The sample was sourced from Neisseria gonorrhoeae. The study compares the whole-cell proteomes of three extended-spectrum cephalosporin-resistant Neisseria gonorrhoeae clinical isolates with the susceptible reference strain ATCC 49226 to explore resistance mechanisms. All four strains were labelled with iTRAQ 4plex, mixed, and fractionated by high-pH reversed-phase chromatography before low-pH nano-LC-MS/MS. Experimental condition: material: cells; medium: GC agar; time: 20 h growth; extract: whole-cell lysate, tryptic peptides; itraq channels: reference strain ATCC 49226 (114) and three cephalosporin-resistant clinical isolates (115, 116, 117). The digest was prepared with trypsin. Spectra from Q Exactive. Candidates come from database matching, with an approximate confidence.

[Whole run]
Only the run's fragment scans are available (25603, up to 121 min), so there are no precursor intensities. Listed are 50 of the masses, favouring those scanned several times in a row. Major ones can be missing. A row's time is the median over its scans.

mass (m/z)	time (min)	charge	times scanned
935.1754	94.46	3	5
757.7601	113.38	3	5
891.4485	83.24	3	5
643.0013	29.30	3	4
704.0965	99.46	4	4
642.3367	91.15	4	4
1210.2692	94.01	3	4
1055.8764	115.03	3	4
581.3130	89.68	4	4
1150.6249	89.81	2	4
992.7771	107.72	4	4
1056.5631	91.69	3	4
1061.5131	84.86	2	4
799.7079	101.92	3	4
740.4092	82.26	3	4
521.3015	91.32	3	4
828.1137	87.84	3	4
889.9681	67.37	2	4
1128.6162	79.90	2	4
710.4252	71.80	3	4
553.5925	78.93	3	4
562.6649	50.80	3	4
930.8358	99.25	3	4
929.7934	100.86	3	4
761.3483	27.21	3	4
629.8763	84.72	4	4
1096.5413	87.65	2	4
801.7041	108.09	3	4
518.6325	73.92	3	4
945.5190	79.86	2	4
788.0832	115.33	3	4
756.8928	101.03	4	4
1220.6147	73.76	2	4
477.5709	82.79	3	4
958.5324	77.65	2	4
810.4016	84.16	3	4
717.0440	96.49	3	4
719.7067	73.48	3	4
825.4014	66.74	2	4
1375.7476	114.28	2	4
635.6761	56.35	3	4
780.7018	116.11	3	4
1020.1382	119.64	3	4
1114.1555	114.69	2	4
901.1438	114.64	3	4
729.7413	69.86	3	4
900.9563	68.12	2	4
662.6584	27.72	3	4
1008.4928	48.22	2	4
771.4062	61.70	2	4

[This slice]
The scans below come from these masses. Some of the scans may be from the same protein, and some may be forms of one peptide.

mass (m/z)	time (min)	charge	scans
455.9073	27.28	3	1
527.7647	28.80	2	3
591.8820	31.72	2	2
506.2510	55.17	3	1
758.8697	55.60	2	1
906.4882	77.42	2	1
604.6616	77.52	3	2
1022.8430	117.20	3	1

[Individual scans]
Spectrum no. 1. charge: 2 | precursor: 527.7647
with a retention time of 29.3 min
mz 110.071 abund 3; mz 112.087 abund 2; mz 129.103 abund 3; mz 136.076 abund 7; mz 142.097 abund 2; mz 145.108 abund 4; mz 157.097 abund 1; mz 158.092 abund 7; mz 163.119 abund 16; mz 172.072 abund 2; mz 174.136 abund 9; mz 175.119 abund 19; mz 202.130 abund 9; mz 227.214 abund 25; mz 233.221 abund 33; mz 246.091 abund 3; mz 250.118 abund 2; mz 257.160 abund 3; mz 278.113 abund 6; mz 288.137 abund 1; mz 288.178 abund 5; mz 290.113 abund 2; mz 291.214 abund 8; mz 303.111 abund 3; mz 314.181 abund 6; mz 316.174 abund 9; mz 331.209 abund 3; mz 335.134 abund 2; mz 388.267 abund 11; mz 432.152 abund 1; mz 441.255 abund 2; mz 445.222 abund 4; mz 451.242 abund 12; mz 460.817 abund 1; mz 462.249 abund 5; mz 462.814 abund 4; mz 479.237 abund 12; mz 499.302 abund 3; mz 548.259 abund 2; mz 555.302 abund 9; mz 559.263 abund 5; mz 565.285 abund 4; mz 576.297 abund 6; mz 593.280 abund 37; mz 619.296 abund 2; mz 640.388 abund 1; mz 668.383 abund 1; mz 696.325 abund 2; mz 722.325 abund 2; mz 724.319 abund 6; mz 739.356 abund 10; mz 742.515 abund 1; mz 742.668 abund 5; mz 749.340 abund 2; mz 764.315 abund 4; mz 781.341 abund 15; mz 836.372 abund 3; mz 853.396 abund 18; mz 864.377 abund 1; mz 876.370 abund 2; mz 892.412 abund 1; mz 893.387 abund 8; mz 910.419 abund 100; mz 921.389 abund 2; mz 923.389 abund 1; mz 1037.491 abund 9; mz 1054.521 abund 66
What each peak is: 175.119 y1+ +R | 331.209 y3+ +GV | 462.249 y4+ +M | 576.297 y5+ +N | 739.356 y6+ +Y | 853.396 y7+ +N | 202.130 b1+ +[iTRAQ4plex]-G | 316.174 b2+ +N | 479.237 b3+ +Y | 593.280 b4+ +N | 724.319 b5+ +M | 781.341 b6+ +G | 158.092 y1-NH3+ | 257.160 y2-NH3+ | 314.181 y3-NH3+ | 445.222 y4-NH3+ | 559.263 y5-NH3+ | 722.325 y6-NH3+ | 836.372 y7-NH3+ | 764.315 b6-NH3+ | 174.136 a1+ | 288.178 a2+ | 451.242 a3+ | 565.285 a4+ | 696.325 a5+ | 1054.521 precursor+ | 288.137 int(MGV) | 303.111 int(NMG) | 112.087 R-NH3 immonium | 136.076 Y immonium | 145.108 intact tag
Best candidate: [iTRAQ4plex]-GNYNMGVR [near certain]
Protein: Large ribosomal subunit protein uL5 (rplE, Q5F5T9)

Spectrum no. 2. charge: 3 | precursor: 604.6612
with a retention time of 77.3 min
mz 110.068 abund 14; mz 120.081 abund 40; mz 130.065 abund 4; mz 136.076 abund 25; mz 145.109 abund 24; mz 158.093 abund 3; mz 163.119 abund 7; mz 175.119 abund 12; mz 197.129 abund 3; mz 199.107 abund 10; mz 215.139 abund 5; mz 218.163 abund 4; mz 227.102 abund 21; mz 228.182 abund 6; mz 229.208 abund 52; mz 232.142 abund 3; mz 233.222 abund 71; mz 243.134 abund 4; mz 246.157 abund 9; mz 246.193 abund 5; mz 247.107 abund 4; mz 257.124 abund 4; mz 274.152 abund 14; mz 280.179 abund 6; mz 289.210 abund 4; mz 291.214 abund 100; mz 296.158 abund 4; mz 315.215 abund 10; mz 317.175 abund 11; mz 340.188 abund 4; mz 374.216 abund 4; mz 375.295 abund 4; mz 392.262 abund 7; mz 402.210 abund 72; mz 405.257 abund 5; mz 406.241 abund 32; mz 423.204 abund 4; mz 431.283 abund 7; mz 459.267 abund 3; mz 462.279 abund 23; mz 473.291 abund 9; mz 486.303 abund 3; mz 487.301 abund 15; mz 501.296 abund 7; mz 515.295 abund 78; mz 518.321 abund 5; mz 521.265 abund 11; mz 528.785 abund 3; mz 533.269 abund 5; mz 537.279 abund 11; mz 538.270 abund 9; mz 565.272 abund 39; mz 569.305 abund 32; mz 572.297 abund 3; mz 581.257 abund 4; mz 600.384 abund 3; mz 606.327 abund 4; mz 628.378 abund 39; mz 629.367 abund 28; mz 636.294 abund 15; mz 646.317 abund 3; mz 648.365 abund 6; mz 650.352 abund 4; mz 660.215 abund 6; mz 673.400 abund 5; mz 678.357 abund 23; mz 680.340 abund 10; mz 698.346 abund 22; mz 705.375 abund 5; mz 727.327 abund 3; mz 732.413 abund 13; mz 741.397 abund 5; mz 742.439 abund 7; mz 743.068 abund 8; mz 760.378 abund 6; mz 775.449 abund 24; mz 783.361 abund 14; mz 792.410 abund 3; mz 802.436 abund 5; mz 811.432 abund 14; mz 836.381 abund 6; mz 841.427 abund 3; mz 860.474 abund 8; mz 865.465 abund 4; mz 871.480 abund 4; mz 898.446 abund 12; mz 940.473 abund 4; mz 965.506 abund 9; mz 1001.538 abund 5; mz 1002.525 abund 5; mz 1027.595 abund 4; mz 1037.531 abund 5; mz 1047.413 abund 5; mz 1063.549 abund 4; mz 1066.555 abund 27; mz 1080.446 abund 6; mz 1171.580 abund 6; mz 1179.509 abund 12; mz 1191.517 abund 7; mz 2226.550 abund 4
What each peak is: 291.214 y1+ +K[iTRAQ4plex] | 406.241 y2+ +D | 569.305 y3+ +Y | 698.346 y4+ +E | 811.432 y5+ +I | 940.473 y6+ +E | 1037.531 y7+ +P | 274.152 b1+ +[iTRAQ4plex]-E | 402.210 b2+ +Q | 515.295 b3+ +I | 628.378 b4+ +I | 775.449 b5+ +F | 1001.538 b7+ +PE | 680.340 y4-H2O+ | 246.157 a1+ | 374.216 a2+ | 487.301 a3+ | 600.384 a4+ | 199.107 int(PE-CO) | 215.139 int(EI-CO) | 227.102 int(PE) | 243.134 int(EI) | 340.188 int(PEI) | 120.081 F immonium | 136.076 Y immonium | 145.109 intact tag
Best candidate: [iTRAQ4plex]-EQIIFPEIEYDK[iTRAQ4plex] [near certain]
Protein: Large ribosomal subunit protein uL5 (rplE, Q5F5T9)

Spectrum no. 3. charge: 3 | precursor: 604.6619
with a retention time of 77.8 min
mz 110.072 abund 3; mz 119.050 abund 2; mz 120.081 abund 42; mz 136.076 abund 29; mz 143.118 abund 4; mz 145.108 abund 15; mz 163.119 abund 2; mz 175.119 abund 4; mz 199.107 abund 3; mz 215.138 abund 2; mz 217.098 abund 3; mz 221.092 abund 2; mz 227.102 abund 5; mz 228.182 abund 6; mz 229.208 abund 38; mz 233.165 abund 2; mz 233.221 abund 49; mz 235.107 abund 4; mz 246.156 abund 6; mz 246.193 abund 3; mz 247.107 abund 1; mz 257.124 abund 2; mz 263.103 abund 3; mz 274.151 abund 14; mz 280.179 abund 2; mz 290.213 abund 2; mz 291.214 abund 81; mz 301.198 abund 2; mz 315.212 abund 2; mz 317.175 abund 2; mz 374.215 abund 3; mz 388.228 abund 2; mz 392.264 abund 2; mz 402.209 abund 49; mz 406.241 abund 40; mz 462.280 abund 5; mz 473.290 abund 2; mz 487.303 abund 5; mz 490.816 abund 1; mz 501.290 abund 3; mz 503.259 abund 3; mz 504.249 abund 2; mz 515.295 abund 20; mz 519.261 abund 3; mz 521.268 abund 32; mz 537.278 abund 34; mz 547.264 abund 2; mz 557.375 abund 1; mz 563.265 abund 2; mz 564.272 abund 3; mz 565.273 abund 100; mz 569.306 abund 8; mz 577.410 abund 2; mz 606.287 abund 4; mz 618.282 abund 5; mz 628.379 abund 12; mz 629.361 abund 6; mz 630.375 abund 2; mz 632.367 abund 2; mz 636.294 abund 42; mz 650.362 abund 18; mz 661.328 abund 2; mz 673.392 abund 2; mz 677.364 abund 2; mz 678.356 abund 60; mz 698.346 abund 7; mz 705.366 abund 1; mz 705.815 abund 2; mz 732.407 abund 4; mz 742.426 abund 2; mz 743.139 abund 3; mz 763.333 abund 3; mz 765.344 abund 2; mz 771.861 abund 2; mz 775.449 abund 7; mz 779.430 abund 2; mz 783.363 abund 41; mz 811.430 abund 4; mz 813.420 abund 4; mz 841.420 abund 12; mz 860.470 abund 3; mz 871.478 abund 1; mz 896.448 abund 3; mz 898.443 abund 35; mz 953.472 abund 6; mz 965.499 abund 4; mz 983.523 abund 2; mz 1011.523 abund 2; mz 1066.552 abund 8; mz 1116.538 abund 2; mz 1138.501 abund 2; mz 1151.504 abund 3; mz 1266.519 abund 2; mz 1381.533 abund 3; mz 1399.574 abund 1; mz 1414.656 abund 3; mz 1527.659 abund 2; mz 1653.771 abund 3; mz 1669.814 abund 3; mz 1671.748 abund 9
The same precursor as scan 2. Shared peaks include scan 2's b3+, b4+, b5+, y1+, y2+, y3+, y4+ and y5+.
What each peak is: 291.214 y1+ +K[iTRAQ4plex] | 406.241 y2+ +D | 569.306 y3+ +Y | 698.346 y4+ +E | 811.430 y5+ +I | 519.261 y7++ +PE | 274.151 b1+ +[iTRAQ4plex]-E | 402.209 b2+ +Q | 515.295 b3+ +I | 628.379 b4+ +I | 775.449 b5+ +F | 388.228 y2-H2O+ | 983.523 b7-H2O+ | 246.156 a1+ | 374.215 a2+ | 487.303 a3+ | 120.081 F immonium | 136.076 Y immonium | 145.108 intact tag
Best candidate: [iTRAQ4plex]-EQIIFPEIEYDK[iTRAQ4plex] [near certain]
Protein: Large ribosomal subunit protein uL5 (rplE, Q5F5T9)

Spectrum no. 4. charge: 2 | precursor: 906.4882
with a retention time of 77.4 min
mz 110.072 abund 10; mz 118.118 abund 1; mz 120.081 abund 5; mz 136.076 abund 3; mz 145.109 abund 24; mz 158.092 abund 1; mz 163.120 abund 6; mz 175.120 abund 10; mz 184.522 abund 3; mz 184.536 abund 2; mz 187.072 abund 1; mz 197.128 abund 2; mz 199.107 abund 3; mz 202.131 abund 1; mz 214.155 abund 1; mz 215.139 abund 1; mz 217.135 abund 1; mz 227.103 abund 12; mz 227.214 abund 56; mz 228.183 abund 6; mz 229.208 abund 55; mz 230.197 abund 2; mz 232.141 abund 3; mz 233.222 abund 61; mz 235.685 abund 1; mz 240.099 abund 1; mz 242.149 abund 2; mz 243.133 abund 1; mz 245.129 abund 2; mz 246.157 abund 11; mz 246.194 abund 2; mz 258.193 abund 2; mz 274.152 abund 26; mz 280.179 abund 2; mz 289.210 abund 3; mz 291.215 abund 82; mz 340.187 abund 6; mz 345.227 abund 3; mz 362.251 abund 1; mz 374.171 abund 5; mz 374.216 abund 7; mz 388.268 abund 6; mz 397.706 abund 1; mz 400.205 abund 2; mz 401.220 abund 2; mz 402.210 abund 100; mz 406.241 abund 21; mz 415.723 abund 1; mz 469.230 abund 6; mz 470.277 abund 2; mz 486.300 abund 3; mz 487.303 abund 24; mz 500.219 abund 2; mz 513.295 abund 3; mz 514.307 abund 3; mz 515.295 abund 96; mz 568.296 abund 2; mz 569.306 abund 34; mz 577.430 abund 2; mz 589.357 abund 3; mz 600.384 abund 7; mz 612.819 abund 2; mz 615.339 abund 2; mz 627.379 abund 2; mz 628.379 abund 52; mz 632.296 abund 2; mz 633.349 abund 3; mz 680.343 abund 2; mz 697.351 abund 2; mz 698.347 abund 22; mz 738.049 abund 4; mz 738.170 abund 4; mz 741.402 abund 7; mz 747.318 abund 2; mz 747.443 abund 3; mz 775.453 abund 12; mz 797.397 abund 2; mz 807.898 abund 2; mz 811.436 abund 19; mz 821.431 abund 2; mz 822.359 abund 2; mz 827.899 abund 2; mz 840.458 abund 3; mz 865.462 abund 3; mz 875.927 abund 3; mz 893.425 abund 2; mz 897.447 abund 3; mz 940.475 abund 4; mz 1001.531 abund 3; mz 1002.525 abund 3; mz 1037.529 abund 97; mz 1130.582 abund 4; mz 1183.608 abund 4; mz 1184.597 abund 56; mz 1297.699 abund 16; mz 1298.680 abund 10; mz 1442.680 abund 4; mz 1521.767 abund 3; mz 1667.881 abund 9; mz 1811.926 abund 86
The same neutral mass as scan 2, in a different charge state and at about the same time. The peaks in common include that scan's b5+, y1+, y2+, y3+, y4+, y5+, y6+ and y7+.
What each peak is: 291.215 y1+ +K[iTRAQ4plex] | 406.241 y2+ +D | 569.306 y3+ +Y | 698.347 y4+ +E | 811.436 y5+ +I | 940.475 y6+ +E | 1037.529 y7+ +P | 1184.597 y8+ +F | 274.152 b1+ +[iTRAQ4plex]-E | 402.210 b2+ +Q | 515.295 b3+ +I | 628.379 b4+ +I | 775.453 b5+ +F | 1521.767 b11+ | 680.343 y4-H2O+ | 246.157 a1+ | 374.216 a2+ | 487.303 a3+ | 600.384 a4+ | 199.107 int(PE-CO) | 214.155 int(QI-CO) | 215.139 int(EI-CO) | 217.135 int(FP-CO) | 227.103 int(PE) | 242.149 int(QI) | 243.133 int(EI) | 245.129 int(FP) | 340.187 int(PEI) | 374.171 int(FPE) | 469.230 int(PEIE) | 632.296 int(PEIEY) | 747.318 int(PEIEYD) | 120.081 F immonium | 136.076 Y immonium | 145.109 intact tag
Best candidate: [iTRAQ4plex]-EQIIFPEIEYDK[iTRAQ4plex] [near certain]
Protein: Large ribosomal subunit protein uL5 (rplE, Q5F5T9)

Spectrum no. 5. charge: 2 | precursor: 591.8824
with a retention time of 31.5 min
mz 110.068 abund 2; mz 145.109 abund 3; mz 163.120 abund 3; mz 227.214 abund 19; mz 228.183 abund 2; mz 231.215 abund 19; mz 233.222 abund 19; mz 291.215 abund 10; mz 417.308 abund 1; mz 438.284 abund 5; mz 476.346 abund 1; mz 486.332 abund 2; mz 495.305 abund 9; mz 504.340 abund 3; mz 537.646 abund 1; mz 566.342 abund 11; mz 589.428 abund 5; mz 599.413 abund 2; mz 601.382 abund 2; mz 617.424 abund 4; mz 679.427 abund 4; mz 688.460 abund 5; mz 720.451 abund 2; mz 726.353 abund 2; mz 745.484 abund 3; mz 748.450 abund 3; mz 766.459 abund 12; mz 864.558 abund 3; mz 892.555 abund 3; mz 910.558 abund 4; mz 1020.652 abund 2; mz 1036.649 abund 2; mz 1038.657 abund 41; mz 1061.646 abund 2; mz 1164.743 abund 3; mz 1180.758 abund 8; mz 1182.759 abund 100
What each peak is: 291.215 y1+ +K[iTRAQ4plex] | 438.284 y2+ +F | 495.305 y3+ +G | 566.342 y4+ +A | 679.427 y5+ +I | 766.459 y6+ +S | 417.308 b1+ +[iTRAQ4plex]-K[iTRAQ4plex] | 504.340 b2+ +S | 617.424 b3+ +I | 688.460 b4+ +A | 745.484 b5+ +G | 892.555 b6+ +F | 748.450 y6-H2O+ | 486.332 b2-H2O+ | 599.413 b3-H2O+ | 476.346 a2+ | 589.428 a3+ | 864.558 a6+ | 1182.759 precursor+ | 145.109 intact tag
Best candidate: [iTRAQ4plex]-K[iTRAQ4plex]SIAGFK[iTRAQ4plex] [near certain]
Protein: Large ribosomal subunit protein uL5 (rplE, Q5F5T9)

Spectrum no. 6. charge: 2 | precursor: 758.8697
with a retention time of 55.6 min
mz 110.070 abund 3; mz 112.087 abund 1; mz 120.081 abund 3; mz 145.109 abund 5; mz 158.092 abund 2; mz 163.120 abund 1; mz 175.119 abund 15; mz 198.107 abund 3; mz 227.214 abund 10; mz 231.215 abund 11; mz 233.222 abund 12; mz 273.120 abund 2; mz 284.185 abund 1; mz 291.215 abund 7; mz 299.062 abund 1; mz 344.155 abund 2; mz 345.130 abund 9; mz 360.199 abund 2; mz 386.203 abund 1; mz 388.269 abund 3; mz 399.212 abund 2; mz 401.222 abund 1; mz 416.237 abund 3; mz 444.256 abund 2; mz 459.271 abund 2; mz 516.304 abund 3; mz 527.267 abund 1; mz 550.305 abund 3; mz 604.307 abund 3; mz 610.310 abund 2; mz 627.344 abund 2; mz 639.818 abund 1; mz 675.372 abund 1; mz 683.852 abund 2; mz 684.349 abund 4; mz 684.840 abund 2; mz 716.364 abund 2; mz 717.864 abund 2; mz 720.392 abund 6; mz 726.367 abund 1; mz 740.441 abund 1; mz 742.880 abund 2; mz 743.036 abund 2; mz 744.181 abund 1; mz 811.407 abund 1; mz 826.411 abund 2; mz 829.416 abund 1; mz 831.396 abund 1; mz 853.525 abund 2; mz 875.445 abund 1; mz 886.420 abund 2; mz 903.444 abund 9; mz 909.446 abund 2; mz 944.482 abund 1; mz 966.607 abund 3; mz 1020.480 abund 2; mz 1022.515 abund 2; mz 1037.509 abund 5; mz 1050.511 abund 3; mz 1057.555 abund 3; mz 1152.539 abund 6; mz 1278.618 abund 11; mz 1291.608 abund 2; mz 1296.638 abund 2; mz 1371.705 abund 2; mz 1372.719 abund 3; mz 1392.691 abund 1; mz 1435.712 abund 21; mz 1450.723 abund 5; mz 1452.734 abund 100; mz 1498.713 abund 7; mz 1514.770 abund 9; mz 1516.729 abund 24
What each peak is: 175.119 y1+ +R | 550.305 y4+ +FLD | 826.411 y6+ +FE | 416.237 b2+ +[iTRAQ4plex]-RD | 158.092 y1-NH3+ | 273.120 y2-NH3+ | 386.203 y3-NH3+ | 909.446 y7-CH4SO+ | 1037.509 y8-CH4SO+ | 1152.539 y9-CH4SO+ | 399.212 b2-NH3+ | 527.267 b3-NH3+ | 903.444 b6-CH4SO+ | 1050.511 b7-CH4SO+ | 1278.618 b9-CH4SO+ | 516.304 a3+ | 1516.729 precursor+ | 112.087 R-NH3 immonium | 120.081 F immonium | 145.109 intact tag
Best candidate: [iTRAQ4plex]-RDQM[Oxidation]FEFLDR [very likely]
Protein: Large ribosomal subunit protein uL5 (rplE, Q5F5T9)

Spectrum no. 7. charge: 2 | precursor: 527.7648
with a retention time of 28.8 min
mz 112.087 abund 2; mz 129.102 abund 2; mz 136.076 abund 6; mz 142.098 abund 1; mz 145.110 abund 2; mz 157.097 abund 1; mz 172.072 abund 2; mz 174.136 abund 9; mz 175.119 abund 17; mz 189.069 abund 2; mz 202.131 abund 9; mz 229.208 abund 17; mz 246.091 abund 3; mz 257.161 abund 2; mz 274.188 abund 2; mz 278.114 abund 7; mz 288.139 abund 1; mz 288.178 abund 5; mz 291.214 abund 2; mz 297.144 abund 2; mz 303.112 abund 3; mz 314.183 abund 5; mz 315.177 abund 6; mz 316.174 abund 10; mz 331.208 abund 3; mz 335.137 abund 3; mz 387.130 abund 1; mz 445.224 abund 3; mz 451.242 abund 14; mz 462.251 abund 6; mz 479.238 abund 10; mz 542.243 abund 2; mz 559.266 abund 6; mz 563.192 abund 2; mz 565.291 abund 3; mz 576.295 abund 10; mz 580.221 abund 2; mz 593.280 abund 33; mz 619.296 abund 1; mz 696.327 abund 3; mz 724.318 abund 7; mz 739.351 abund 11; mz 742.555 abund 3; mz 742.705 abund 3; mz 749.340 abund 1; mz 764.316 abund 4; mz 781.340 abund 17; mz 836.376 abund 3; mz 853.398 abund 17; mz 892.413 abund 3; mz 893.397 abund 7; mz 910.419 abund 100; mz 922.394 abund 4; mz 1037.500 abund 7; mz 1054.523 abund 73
The same precursor as scan 1. The peaks in common include that scan's b5+, b6+, y1+, y3+, y4+, y5+, y6+ and y7+.
What each peak is: 175.119 y1+ +R | 274.188 y2+ +V | 331.208 y3+ +G | 462.251 y4+ +M | 576.295 y5+ +N | 739.351 y6+ +Y | 853.398 y7+ +N | 202.131 b1+ +[iTRAQ4plex]-G | 316.174 b2+ +N | 479.238 b3+ +Y | 593.280 b4+ +N | 724.318 b5+ +M | 781.340 b6+ +G | 257.161 y2-NH3+ | 314.183 y3-NH3+ | 445.224 y4-NH3+ | 559.266 y5-NH3+ | 836.376 y7-NH3+ | 764.316 b6-NH3+ | 174.136 a1+ | 288.178 a2+ | 451.242 a3+ | 696.327 a5+ | 1054.523 precursor+ | 129.102 int(GV-CO) | 157.097 int(GV) | 189.069 int(MG) | 246.091 int(NM) | 278.114 int(NY) | 288.139 int(MGV) | 303.112 int(NMG) | 112.087 R-NH3 immonium | 136.076 Y immonium | 145.110 intact tag
Best candidate: [iTRAQ4plex]-GNYNMGVR [near certain]
Protein: Large ribosomal subunit protein uL5 (rplE, Q5F5T9)

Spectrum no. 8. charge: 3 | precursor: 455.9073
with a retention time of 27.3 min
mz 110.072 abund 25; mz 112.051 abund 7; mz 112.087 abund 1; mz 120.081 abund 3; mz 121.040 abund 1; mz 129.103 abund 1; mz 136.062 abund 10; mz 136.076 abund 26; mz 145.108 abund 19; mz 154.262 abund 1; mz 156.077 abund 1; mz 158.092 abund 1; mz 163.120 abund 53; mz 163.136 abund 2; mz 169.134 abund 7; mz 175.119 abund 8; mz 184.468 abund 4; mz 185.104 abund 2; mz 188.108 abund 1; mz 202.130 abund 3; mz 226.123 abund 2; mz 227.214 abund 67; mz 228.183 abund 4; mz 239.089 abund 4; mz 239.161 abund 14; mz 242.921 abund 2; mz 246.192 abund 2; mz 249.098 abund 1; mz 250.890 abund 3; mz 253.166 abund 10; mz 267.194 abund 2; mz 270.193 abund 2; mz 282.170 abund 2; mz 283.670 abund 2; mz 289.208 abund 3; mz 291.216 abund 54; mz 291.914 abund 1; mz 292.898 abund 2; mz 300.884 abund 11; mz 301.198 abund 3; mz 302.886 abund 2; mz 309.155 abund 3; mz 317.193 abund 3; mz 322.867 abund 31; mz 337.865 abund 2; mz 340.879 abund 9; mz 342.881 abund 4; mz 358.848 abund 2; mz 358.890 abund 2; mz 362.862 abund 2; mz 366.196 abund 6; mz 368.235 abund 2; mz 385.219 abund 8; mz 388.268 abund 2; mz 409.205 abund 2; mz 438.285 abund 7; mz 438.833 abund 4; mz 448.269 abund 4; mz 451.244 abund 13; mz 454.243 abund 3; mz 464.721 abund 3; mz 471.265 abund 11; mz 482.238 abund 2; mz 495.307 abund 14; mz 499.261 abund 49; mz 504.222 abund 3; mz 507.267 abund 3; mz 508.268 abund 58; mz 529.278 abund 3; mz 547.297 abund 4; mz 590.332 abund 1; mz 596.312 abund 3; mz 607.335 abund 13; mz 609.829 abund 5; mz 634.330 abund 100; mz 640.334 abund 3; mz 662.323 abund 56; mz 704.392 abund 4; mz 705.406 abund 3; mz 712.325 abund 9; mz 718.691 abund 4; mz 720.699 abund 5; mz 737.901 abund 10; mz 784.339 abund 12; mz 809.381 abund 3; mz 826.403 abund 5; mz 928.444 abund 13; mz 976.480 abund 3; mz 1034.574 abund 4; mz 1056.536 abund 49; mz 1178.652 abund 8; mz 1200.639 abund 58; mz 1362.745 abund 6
What each peak is: 291.216 y1+ +K[iTRAQ4plex] | 451.244 y2+ +C[Carbamidomethyl] | 226.123 y2++ | 508.268 y3+ +G | 607.335 y4+ +V | 704.392 y5+ +P | 270.193 b2+ +IR | 385.219 b3+ +D | 499.261 b4+ +N | 662.323 b5+ +Y | 253.166 b2-NH3+ | 482.238 b4-NH3+ | 471.265 a4+ | 634.330 a5+ | 112.087 R-NH3 immonium | 136.076 Y immonium | 145.108 intact tag
Best candidate: IRDNYPVGC[Carbamidomethyl]K[iTRAQ4plex] [near certain]
Protein: Large ribosomal subunit protein uL5 (rplE, Q5F5T9)

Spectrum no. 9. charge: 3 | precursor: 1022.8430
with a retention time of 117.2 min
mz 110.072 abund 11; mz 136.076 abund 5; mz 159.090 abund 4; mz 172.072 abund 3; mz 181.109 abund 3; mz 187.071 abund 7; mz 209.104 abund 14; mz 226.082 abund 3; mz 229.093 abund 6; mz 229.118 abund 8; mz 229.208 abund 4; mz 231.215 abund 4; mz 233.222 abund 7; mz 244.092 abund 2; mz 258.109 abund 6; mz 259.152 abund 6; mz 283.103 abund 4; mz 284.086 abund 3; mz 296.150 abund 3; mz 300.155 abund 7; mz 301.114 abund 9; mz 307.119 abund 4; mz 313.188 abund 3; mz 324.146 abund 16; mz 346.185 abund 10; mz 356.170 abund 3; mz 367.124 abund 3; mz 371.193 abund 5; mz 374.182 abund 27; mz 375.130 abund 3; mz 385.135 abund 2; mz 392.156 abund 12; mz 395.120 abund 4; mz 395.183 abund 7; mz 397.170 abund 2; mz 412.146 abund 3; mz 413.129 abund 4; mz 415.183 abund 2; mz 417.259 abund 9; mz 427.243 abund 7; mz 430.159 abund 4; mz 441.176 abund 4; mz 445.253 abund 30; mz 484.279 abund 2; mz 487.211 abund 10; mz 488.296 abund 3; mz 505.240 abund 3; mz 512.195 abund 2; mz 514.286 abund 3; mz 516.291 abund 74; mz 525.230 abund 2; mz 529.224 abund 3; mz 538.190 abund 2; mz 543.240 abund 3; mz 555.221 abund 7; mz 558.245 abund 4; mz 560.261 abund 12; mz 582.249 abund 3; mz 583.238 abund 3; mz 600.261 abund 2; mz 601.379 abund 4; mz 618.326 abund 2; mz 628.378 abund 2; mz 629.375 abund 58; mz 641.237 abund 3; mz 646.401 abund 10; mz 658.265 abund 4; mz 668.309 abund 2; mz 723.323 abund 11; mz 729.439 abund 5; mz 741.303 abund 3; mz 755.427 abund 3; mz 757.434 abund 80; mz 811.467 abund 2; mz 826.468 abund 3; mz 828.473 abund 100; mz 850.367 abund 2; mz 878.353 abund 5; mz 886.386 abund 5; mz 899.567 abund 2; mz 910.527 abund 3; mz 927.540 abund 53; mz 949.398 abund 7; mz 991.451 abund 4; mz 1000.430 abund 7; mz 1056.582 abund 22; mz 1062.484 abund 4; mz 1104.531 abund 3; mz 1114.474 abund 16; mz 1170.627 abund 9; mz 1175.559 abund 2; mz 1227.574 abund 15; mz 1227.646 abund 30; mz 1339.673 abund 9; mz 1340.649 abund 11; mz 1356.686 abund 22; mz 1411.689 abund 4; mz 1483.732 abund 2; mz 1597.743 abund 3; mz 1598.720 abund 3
What each peak is: none made
Best candidate: no confident match

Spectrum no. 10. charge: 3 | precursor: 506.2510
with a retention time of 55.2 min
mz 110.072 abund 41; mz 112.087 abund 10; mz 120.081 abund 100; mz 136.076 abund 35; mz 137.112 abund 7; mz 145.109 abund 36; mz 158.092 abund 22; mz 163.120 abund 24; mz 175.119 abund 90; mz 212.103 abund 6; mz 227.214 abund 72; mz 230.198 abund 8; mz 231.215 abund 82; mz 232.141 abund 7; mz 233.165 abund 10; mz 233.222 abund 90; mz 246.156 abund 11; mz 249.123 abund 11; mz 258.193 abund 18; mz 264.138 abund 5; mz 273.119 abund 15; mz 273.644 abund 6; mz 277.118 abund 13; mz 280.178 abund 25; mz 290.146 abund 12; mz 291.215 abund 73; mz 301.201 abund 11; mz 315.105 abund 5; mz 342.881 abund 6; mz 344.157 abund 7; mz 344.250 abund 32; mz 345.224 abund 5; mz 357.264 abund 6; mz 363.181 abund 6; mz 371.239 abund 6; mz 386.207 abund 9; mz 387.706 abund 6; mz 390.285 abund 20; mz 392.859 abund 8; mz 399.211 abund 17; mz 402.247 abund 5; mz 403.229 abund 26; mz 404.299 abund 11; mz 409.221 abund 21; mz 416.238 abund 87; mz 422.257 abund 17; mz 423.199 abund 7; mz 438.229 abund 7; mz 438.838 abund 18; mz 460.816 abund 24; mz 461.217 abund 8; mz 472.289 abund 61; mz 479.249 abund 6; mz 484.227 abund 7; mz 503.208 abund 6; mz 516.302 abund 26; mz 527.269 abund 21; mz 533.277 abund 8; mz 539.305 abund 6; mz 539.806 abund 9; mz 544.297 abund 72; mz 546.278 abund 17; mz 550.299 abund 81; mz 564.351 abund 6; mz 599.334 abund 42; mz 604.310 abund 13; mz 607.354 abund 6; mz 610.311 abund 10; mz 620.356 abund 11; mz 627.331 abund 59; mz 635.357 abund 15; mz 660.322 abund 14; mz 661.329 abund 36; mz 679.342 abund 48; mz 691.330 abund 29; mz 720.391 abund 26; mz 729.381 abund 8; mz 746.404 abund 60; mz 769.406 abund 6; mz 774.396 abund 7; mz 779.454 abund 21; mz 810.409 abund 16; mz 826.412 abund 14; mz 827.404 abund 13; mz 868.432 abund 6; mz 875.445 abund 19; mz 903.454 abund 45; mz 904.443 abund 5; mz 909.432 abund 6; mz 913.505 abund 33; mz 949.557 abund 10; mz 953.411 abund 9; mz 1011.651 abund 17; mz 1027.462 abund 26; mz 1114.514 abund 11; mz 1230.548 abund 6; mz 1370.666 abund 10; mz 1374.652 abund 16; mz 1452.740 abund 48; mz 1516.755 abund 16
The same neutral mass as scan 6, in a different charge state and at about the same time. Shared peaks include that scan's b2+, y1+, y4+ and y6+.
What each peak is: 175.119 y1+ +R | 290.146 y2+ +D | 403.229 y3+ +L | 550.299 y4+ +F | 679.342 y5+ +E | 826.412 y6+ +F | 416.238 b2+ +[iTRAQ4plex]-RD | 544.297 b3+ +Q | 691.330 b4+ +M[Oxidation] | 484.227 b6++ +FE | 1114.514 b7+ +F | 158.092 y1-NH3+ | 273.119 y2-NH3+ | 386.207 y3-NH3+ | 533.277 y4-NH3+ | 661.329 y5-H2O+ | 399.211 b2-NH3+ | 527.269 b3-NH3+ | 264.138 b3-NH3++ | 627.331 b4-CH4SO+ | 516.302 a3+ | 112.087 R-NH3 immonium | 120.081 F immonium | 145.109 intact tag
Best candidate: [iTRAQ4plex]-RDQM[Oxidation]FEFLDR [near certain]
Protein: Large ribosomal subunit protein uL5 (rplE, Q5F5T9)

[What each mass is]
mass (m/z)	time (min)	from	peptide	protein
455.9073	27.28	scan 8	IRDNYPVGC[Carbamidomethyl]K[iTRAQ4plex]	rplE
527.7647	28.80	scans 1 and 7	[iTRAQ4plex]-GNYNMGVR	rplE
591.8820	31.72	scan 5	[iTRAQ4plex]-K[iTRAQ4plex]SIAGFK[iTRAQ4plex]	rplE
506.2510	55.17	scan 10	[iTRAQ4plex]-RDQM[Oxidation]FEFLDR	rplE
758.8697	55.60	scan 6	[iTRAQ4plex]-RDQM[Oxidation]FEFLDR	rplE
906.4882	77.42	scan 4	[iTRAQ4plex]-EQIIFPEIEYDK[iTRAQ4plex]	rplE
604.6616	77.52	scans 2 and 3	[iTRAQ4plex]-EQIIFPEIEYDK[iTRAQ4plex]	rplE
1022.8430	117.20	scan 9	unknown	-

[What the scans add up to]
- Scans 1, 2, 3, 4, 5, 6, 7, 8 and 10: 5 peptides of Large ribosomal subunit protein uL5 (rplE, Q5F5T9). These scans cover residues 72-88, 93-102 and 126-145 of its 179 residues.